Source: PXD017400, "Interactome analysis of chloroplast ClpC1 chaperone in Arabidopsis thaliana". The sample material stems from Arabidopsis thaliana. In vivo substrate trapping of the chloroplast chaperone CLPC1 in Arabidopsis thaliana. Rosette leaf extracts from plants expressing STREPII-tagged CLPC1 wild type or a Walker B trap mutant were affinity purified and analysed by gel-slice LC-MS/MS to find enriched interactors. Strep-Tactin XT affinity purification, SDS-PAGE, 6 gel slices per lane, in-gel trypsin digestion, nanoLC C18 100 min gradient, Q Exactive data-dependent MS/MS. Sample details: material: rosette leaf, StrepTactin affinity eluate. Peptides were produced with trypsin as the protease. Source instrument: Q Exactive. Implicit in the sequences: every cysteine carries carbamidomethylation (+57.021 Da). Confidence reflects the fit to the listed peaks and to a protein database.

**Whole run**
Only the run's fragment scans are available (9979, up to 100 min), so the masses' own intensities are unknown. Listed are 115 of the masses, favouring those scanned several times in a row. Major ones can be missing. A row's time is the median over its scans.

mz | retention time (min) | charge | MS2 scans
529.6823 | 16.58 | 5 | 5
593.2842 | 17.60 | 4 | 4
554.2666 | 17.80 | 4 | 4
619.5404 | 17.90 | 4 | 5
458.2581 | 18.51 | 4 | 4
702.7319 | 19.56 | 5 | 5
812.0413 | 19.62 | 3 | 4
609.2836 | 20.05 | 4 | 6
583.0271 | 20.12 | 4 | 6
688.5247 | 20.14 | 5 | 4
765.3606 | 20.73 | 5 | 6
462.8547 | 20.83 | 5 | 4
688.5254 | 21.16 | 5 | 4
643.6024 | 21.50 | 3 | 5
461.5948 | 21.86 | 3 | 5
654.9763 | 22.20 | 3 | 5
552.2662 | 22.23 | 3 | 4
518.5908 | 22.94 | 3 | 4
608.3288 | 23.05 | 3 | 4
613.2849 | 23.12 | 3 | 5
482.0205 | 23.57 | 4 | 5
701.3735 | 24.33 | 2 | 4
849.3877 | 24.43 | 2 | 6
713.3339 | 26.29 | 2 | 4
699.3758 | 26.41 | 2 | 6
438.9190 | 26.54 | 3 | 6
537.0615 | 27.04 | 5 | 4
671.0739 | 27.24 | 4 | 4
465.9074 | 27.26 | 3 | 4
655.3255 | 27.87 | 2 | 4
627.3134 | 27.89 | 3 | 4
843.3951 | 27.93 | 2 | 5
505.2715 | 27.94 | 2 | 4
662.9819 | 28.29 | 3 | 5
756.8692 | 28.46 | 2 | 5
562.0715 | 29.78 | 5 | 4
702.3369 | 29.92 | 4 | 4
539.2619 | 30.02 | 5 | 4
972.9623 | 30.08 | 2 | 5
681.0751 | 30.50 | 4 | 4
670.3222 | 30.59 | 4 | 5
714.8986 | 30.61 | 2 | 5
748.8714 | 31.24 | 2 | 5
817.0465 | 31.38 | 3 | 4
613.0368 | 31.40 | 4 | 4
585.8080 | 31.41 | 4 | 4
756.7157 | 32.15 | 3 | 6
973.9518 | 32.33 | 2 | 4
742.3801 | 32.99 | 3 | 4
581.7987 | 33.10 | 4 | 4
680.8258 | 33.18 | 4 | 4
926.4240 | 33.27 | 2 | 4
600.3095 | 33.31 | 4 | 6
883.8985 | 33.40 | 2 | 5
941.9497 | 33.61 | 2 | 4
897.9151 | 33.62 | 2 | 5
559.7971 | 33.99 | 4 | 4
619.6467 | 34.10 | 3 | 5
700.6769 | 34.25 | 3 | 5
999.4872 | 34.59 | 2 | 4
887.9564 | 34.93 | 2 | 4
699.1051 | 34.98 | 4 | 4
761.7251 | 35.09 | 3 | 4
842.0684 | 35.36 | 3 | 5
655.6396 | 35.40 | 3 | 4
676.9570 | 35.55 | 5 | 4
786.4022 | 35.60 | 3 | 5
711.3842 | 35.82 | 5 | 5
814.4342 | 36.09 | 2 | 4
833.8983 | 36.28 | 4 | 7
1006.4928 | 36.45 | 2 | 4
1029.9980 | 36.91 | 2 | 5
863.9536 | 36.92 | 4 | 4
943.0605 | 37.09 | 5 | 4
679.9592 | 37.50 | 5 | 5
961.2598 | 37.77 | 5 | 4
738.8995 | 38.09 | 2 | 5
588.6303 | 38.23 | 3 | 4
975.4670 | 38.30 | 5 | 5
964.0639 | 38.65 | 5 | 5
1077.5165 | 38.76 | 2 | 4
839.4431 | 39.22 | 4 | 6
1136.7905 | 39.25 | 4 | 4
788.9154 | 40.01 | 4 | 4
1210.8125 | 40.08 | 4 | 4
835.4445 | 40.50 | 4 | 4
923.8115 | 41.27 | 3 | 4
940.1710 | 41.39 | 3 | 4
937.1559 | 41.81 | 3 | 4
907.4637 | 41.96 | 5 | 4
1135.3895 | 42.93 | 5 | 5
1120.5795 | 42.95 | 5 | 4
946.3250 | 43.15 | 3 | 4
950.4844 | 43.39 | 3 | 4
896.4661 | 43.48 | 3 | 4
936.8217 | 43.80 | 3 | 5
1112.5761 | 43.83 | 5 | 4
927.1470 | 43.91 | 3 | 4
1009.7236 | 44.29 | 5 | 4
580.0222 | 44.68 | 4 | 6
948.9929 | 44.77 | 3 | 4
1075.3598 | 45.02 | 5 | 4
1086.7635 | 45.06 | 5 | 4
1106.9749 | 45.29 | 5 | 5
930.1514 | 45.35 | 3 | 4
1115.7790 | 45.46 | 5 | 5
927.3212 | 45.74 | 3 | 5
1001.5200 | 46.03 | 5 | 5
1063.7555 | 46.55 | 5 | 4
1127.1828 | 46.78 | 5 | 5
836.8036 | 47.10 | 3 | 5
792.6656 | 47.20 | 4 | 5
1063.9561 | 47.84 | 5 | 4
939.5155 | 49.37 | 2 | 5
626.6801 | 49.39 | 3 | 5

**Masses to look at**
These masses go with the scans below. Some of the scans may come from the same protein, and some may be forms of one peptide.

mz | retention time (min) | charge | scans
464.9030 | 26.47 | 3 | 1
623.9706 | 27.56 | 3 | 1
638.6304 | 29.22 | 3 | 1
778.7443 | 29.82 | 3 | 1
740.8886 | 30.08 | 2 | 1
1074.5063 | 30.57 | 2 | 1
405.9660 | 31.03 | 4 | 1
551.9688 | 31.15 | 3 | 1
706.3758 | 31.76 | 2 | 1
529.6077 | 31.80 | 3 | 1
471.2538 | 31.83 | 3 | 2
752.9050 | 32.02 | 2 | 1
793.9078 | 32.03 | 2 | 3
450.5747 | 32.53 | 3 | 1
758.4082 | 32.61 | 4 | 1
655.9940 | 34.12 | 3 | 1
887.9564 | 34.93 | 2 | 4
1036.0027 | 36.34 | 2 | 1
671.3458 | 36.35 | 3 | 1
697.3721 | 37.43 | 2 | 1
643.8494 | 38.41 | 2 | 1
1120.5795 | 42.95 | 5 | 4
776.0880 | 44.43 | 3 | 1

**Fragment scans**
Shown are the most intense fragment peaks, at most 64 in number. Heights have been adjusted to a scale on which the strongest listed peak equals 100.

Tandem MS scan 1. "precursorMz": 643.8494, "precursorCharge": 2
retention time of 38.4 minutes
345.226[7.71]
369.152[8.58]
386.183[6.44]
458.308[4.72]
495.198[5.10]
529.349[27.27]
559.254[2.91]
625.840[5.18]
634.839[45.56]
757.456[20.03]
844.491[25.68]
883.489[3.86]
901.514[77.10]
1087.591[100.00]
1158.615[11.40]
Likeliest peptide: QAWGSLDALIGR
Posterior probability: 99%
Protein: Protein LIGHT-DEPENDENT SHORT HYPOCOTYLS 10 (LSH10, Q9S7R3) (or a close relative)
Annotated peaks:
345.226  y3
458.308  y4
529.349  y5
757.456  y7
844.491  y8
901.514  y9
1087.591  y10
1158.615  y11
386.183  b3
369.152  b3-NH3
634.839  p-H2O++

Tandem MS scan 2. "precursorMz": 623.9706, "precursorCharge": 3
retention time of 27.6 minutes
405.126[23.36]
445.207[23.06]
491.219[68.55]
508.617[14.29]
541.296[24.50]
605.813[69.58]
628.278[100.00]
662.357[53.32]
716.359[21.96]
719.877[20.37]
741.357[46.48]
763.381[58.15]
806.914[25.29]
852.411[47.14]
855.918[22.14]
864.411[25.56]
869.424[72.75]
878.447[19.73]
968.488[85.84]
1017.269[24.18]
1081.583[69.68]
Likeliest peptide: AADSSDLELVQLHGN(deam)GSR
Posterior probability: 90%
Protein: N-(5'-phosphoribosyl)anthranilate isomerase 2, chloroplastic (PAI2, Q42527) (or a close relative)
Annotated peaks:
491.219  y5
628.278  y6
741.357  y7
869.424  y8
968.488  y9
1081.583  y10
541.296  y10++
605.813  y11++
662.357  y12++
719.877  y13++
763.381  y14++
806.914  y15++
864.411  y16++
852.411  y8-NH3
405.126  int(DSSD)

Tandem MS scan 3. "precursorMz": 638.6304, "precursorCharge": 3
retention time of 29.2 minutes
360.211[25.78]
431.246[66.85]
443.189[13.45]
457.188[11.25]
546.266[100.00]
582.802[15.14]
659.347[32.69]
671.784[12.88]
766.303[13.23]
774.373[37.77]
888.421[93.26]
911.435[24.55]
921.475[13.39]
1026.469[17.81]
Likeliest peptide: GKM(ox)CCLFINDLDAGAGR
Posterior probability: 90%
Protein: Ribulose bisphosphate carboxylase/oxygenase activase, chloroplastic (RCA, P10896)
Annotated peaks:
546.266  y6
659.347  y7
774.373  y8
888.421  y9
766.303  b6
457.188  b7++
1026.469  b8

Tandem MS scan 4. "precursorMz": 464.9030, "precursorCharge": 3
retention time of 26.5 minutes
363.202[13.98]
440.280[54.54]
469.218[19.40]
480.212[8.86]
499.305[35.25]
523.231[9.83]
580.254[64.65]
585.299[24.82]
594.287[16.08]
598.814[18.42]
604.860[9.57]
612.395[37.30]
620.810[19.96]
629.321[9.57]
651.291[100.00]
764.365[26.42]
Likeliest peptide: NNVTSIIAGCTSR
Posterior probability: 90%
Protein: ATP-dependent Clp protease proteolytic subunit 4, chloroplastic (CLPP4, Q94B60)
Annotated peaks:
363.202  y3
523.231  y4
580.254  y5
651.291  y6
764.365  y7
629.321  b6

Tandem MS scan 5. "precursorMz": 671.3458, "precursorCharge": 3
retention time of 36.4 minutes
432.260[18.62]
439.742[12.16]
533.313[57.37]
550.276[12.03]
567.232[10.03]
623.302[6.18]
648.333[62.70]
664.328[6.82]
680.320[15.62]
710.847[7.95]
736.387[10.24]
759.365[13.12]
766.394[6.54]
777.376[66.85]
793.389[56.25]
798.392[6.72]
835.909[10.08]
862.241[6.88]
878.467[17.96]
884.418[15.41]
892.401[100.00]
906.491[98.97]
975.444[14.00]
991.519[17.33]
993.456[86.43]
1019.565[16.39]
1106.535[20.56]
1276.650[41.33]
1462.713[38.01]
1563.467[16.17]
Likeliest peptide: ILDAHWGLLTDEDTSGLR
Posterior probability: 99%
Protein: Acetolactate synthase small subunit 1, chloroplastic (AHASS1, Q93YZ7)
Annotated peaks:
432.260  y4
533.313  y5
648.333  y6
777.376  y7
892.401  y8
993.456  y9
1106.535  y10
1276.650  y12
1462.713  y13
835.909  y15++
736.387  b6
793.389  b7
906.491  b8
1019.565  b9
759.365  y7-H2O
975.444  y9-H2O
884.418  y16-H2O++

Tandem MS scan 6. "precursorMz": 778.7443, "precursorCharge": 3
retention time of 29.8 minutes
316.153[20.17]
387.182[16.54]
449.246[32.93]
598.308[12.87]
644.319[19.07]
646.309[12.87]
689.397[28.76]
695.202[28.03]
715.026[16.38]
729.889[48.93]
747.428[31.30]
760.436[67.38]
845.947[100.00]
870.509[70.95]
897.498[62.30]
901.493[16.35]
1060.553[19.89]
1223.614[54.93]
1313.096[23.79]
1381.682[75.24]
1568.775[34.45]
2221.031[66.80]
Likeliest peptide: SDIAKEPIVSAYYHASIVSQR
Posterior probability: 90%
Protein: Serine acetyltransferase 3, mitochondrial (SAT3, Q39218)
Annotated peaks:
689.397  y6
760.436  y7
897.498  y8
449.246  y8++
1060.553  y9
1223.614  y10
1381.682  y12
845.947  y15++
316.153  b3
387.182  b4
644.319  b6

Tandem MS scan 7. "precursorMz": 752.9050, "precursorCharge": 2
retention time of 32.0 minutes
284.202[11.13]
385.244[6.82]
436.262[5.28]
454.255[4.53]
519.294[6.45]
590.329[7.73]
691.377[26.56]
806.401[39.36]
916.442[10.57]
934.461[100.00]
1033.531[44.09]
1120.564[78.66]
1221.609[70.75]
Likeliest peptide: GLLTSVQDTASSVAR
Posterior probability: 99%
Protein: Probable plastid-lipid-associated protein 1, chloroplastic (PAP1, O81439) (or a close relative)
Annotated peaks:
519.294  y5
590.329  y6
691.377  y7
806.401  y8
934.461  y9
1033.531  y10
1120.564  y11
1221.609  y12
284.202  b3
385.244  b4
916.442  y9-H2O

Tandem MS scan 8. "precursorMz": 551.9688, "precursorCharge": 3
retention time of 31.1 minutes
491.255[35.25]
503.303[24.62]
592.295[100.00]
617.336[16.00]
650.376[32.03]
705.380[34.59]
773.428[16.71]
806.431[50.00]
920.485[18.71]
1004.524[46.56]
Likeliest peptide: FNIKFPTTLTSEQK
Posterior probability: 90%
Protein: At2g20550 (At2g20550, Q9SIL4)
Annotated peaks:
491.255  y4
592.295  y5
705.380  y6
806.431  y7
1004.524  y9
503.303  b4
650.376  b5
617.336  b11-NH3++

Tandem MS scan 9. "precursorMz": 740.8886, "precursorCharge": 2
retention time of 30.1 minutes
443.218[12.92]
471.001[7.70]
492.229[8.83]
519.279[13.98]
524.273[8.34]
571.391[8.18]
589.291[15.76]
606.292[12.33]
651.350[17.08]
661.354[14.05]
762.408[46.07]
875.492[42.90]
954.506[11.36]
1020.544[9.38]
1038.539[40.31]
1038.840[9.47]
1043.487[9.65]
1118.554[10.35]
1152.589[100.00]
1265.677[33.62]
Likeliest peptide: NTLNYLTAASAVKD
Posterior probability: 99%
Protein: hypothetical protein (At1g75460, A0A178W5M9)
Annotated peaks:
519.279  y5
661.354  y7
762.408  y8
875.492  y9
1038.539  y10
1152.589  y11
1265.677  y12
443.218  b4
606.292  b5
1020.544  y10-H2O

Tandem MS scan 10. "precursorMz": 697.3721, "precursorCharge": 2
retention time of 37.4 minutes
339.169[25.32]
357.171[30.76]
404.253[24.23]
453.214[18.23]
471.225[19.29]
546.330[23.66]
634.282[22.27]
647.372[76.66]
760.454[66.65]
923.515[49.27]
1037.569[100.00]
Likeliest peptide: (fo)-NTLNYLTAASAVK
Posterior probability: 85%
Protein: hypothetical protein (At1g75460, A0A178W5M9)
Annotated peaks:
404.253  y4
546.330  y6
647.372  y7
760.454  y8
923.515  y9
1037.569  y10
357.171  b3
471.225  b4
634.282  b5
339.169  b3-H2O
453.214  b4-H2O

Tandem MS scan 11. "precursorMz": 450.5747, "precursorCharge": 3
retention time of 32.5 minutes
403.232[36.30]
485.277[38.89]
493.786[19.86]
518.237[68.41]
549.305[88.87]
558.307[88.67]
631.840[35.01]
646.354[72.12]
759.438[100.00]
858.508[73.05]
Likeliest peptide: SFEQVLKDIDR
Posterior probability: 99%
Protein: ATP-dependent Clp protease proteolytic subunit 4, chloroplastic (CLPP4, Q94B60)
Annotated peaks:
403.232  y3
646.354  y5
759.438  y6
858.508  y7
493.786  y8++
558.307  y9++
631.840  y10++
485.277  y8-NH3++
549.305  y9-H2O++

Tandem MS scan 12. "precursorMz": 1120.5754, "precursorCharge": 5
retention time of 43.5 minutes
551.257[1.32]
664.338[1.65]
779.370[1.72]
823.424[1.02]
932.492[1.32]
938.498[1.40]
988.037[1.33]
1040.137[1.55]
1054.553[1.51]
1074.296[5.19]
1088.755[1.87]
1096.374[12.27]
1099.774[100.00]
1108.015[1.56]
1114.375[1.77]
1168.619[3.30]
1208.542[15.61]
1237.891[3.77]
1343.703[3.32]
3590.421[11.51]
Likeliest peptide: no confident match

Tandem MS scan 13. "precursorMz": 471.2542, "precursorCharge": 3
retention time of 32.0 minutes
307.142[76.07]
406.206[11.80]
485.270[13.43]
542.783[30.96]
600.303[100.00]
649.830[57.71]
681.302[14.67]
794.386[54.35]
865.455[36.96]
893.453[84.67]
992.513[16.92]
Likeliest peptide: LVDDRFFLVCK
Posterior probability: 99%
Protein: hypothetical protein (At1g75460, A0A178W5M9)
Annotated peaks:
307.142  y2
406.206  y3
485.270  y7++
542.783  y8++
649.830  y10++
893.453  b7
865.455  a7

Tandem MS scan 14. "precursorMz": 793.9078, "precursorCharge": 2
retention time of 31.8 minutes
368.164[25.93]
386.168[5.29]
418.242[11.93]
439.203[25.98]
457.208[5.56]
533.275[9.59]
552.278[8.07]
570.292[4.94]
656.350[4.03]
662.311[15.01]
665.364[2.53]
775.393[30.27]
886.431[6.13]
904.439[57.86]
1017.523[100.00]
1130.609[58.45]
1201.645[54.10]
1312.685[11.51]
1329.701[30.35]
Likeliest peptide: EQQALLELEDTAAR
Posterior probability: 99%
Protein: hypothetical protein (At1g75460, A0A178W5M9)
Annotated peaks:
418.242  y4
533.275  y5
662.311  y6
775.393  y7
904.439  y8
1017.523  y9
1130.609  y10
1201.645  y11
1329.701  y12
386.168  b3
457.208  b4
570.292  b5
886.431  y8-H2O
1312.685  y12-NH3
656.350  y12-H2O++
552.278  b5-H2O

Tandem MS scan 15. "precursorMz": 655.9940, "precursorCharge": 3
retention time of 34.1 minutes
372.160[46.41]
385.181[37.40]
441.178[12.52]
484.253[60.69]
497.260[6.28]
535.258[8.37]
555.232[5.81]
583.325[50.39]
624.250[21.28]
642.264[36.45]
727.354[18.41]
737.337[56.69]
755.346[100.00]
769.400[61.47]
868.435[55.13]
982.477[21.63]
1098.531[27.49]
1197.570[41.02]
Likeliest peptide: none found

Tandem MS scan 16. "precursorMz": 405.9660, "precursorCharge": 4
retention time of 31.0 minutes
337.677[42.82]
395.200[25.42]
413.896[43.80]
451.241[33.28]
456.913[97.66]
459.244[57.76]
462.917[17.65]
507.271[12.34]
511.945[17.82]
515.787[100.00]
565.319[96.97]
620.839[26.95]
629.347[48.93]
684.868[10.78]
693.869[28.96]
Likeliest peptide: SFEQVLKDIDRDR
Posterior probability: 99%
Protein: ATP-dependent Clp protease proteolytic subunit 4, chloroplastic (CLPP4, Q94B60)
Annotated peaks:
337.677  y5++
395.200  y6++
459.244  y7++
515.787  y8++
565.319  y9++
629.347  y10++
693.869  y11++
462.917  y11+++
511.945  y12+++
507.271  y8-NH3++
620.839  y10-NH3++
684.868  y11-H2O++

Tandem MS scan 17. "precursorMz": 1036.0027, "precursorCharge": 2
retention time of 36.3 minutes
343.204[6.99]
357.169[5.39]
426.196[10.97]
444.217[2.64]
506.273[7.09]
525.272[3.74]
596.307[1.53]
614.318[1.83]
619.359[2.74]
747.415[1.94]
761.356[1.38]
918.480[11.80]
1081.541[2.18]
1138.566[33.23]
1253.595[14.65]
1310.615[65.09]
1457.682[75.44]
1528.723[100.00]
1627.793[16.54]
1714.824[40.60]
Likeliest peptide: DQISVAFGDGYGNQIYAPR
Posterior probability: 99%
Protein: Embryo-specific protein ATS3B (ATS3B, Q6NPM5)
Annotated peaks:
506.273  y4
619.359  y5
747.415  y6
918.480  y8
1081.541  y9
1138.566  y10
1253.595  y11
1310.615  y12
1457.682  y13
1528.723  y14
1627.793  y15
1714.824  y16
614.318  b6
426.196  b4-H2O
525.272  b5-H2O
596.307  b6-H2O

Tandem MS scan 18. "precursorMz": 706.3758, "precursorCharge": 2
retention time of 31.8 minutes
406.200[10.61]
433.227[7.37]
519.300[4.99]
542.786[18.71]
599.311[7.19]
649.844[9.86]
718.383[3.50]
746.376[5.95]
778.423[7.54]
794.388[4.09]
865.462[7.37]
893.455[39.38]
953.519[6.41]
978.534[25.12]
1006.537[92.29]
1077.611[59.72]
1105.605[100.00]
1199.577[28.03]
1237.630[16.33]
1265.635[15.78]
The same neutral mass as scan 13, in a different charge state and at about the same time. The peaks in common include that scan's b7, y8++ and y10++.
Likeliest peptide: LVDDRFFLVCK
Posterior probability: 99%
Protein: hypothetical protein (At1g75460, A0A178W5M9)
Annotated peaks:
519.300  y4
542.786  y8++
1199.577  y9
649.844  y10++
599.311  b5
746.376  b6
893.455  b7
1006.537  b8
1105.605  b9
1265.635  b10
865.462  a7
1077.611  a9

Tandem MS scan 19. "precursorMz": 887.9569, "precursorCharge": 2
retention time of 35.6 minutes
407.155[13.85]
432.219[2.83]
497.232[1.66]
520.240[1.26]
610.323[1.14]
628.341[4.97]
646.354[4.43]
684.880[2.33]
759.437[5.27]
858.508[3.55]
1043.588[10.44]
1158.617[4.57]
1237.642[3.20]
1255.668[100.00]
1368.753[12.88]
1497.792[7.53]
Likeliest peptide: NYELPDGQVITIGAER
Posterior probability: 99%
Protein: Actin-7 (ACT7, P53492) (or a close relative)
Annotated peaks:
432.219  y4
646.354  y6
759.437  y7
858.508  y8
1043.588  y10
1158.617  y11
1255.668  y12
628.341  y12++
1368.753  y13
684.880  y13++
1497.792  y14
407.155  b3
520.240  b4
610.323  int(PDGQVI)

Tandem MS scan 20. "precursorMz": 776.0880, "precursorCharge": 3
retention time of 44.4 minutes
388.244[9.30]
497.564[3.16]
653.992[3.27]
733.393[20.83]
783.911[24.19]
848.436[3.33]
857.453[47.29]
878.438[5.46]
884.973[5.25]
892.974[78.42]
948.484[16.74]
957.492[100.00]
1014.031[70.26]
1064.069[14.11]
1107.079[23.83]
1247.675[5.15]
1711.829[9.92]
Likeliest peptide: ISVLEAFTGYTVNLTTLDGRR
Posterior probability: 90%
Protein: At2g20550 (At2g20550, Q9SIL4)
Annotated peaks:
388.244  y3
733.393  y13++
783.911  y14++
857.453  y15++
892.974  y16++
957.492  y17++
1014.031  y18++
1107.079  y20++
848.436  y15-H2O++
948.484  y17-H2O++

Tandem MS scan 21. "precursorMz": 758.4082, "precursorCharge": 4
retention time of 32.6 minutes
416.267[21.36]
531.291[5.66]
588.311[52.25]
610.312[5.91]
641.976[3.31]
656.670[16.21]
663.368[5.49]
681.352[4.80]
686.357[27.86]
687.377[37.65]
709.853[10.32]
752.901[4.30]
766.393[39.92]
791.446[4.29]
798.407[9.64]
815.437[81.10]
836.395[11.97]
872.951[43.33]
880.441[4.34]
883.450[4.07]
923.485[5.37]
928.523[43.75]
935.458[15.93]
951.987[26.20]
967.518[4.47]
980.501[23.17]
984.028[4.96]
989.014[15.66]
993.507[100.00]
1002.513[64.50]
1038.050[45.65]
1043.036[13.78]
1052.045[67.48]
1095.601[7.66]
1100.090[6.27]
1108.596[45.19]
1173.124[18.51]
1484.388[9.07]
Likeliest peptide: ERIEQYNREVTIVNTGTVLQVGDGIAR
Posterior probability: 90%
Protein: ATP synthase subunit alpha, chloroplastic (atpA, P56757)
Annotated peaks:
416.267  y4
531.291  y5
588.311  y6
687.377  y7
815.437  y8
928.523  y9
709.853  b11++
766.393  b12++
872.951  b14++
923.485  b15++
951.987  b16++
1002.513  b17++
1052.045  b18++
1108.596  b19++
798.407  y8-NH3
993.507  b17-H2O++
1043.036  b18-H2O++
1100.090  b19-NH3++

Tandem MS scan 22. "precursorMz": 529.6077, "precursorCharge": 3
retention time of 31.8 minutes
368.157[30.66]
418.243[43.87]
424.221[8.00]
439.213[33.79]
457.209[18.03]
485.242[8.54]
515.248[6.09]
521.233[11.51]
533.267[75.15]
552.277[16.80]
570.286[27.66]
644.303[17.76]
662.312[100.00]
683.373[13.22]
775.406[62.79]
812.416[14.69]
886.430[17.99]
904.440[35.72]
The same neutral mass as scan 14, in a different charge state and at about the same time. Shared peaks include scan 14's b4, b5, y4, y5, y6, y7 and y8.
Likeliest peptide: EQQALLELEDTAAR
Posterior probability: 99%
Protein: hypothetical protein (At1g75460, A0A178W5M9)
Annotated peaks:
418.243  y4
533.267  y5
662.312  y6
775.406  y7
904.440  y8
457.209  b4
570.286  b5
683.373  b6
812.416  b7
644.303  y6-H2O
886.430  y8-H2O
368.157  b3-H2O
552.277  b5-H2O

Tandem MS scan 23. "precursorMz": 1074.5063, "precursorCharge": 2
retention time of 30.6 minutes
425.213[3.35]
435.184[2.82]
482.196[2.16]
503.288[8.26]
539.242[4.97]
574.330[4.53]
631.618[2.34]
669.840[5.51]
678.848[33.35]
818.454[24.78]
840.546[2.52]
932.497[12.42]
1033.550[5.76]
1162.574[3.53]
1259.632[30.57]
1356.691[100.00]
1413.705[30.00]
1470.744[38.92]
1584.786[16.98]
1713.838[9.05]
Likeliest peptide: AAYEENGGPPETNPFASGAIR
Posterior probability: 99%
Protein: Protein LIGHT-DEPENDENT SHORT HYPOCOTYLS 10 (LSH10, Q9S7R3)
Annotated peaks:
503.288  y5
574.330  y6
818.454  y8
932.497  y9
1033.550  y10
1162.574  y11
1259.632  y12
1356.691  y13
678.848  y13++
1413.705  y14
1470.744  y15
1584.786  y16
1713.838  y17
435.184  b4
669.840  y13-H2O++
539.242  int(PPETN)

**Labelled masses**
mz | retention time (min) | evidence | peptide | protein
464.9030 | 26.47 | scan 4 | NNVTSIIAGCTSR | CLPP4
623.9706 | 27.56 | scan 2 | AADSSDLELVQLHGN(deam)GSR | PAI2 (or a close relative)
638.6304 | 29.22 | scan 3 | GKM(ox)CCLFINDLDAGAGR | RCA
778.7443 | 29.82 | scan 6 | SDIAKEPIVSAYYHASIVSQR | SAT3
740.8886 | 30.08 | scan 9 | NTLNYLTAASAVKD | hypothetical protein (A0A178W5M9)
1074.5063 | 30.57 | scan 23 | AAYEENGGPPETNPFASGAIR | LSH10
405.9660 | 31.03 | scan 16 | SFEQVLKDIDRDR | CLPP4
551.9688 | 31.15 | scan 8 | FNIKFPTTLTSEQK | At2g20550 (Q9SIL4)
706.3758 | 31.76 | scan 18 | LVDDRFFLVCK | hypothetical protein (A0A178W5M9)
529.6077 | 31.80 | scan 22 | EQQALLELEDTAAR | hypothetical protein (A0A178W5M9)
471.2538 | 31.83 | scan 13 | LVDDRFFLVCK | hypothetical protein (A0A178W5M9)
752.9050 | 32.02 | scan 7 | GLLTSVQDTASSVAR | PAP1 (or a close relative)
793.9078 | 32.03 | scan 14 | EQQALLELEDTAAR | hypothetical protein (A0A178W5M9)
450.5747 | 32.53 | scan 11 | SFEQVLKDIDR | CLPP4
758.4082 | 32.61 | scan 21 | ERIEQYNREVTIVNTGTVLQVGDGIAR | atpA
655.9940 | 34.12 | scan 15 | unknown | -
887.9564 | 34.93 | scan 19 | NYELPDGQVITIGAER | ACT7 (or a close relative)
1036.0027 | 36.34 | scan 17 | DQISVAFGDGYGNQIYAPR | ATS3B
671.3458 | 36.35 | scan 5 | ILDAHWGLLTDEDTSGLR | AHASS1
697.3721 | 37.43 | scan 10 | (fo)-NTLNYLTAASAVK | hypothetical protein (A0A178W5M9)
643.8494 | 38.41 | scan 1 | QAWGSLDALIGR | LSH10 (or a close relative)
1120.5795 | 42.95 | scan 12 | unknown | -
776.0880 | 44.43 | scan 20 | ISVLEAFTGYTVNLTTLDGRR | At2g20550 (Q9SIL4)

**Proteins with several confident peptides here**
- Scans 1 and 23: 2 peptides of Protein LIGHT-DEPENDENT SHORT HYPOCOTYLS 10 (LSH10, Q9S7R3). These scans cover residues 96-107 and 110-130 of its 177 residues. 1 of the peptides could also come from a close relative.
- Scans 4, 11 and 16: 3 peptides of ATP-dependent Clp protease proteolytic subunit 4, chloroplastic (CLPP4, Q94B60). These scans cover residues 208-233 of its 292 residues.
- Scans 8 and 20: 2 peptides of At2g20550 (At2g20550, Q9SIL4). These scans cover residues 205-225 and 263-276 of its 284 residues.
- Scans 9, 10, 13, 14, 18 and 22: 4 peptides of hypothetical protein (At1g75460, A0A178W5M9). These scans cover residues 137-147, 236-249 and 259-272 of its 278 residues.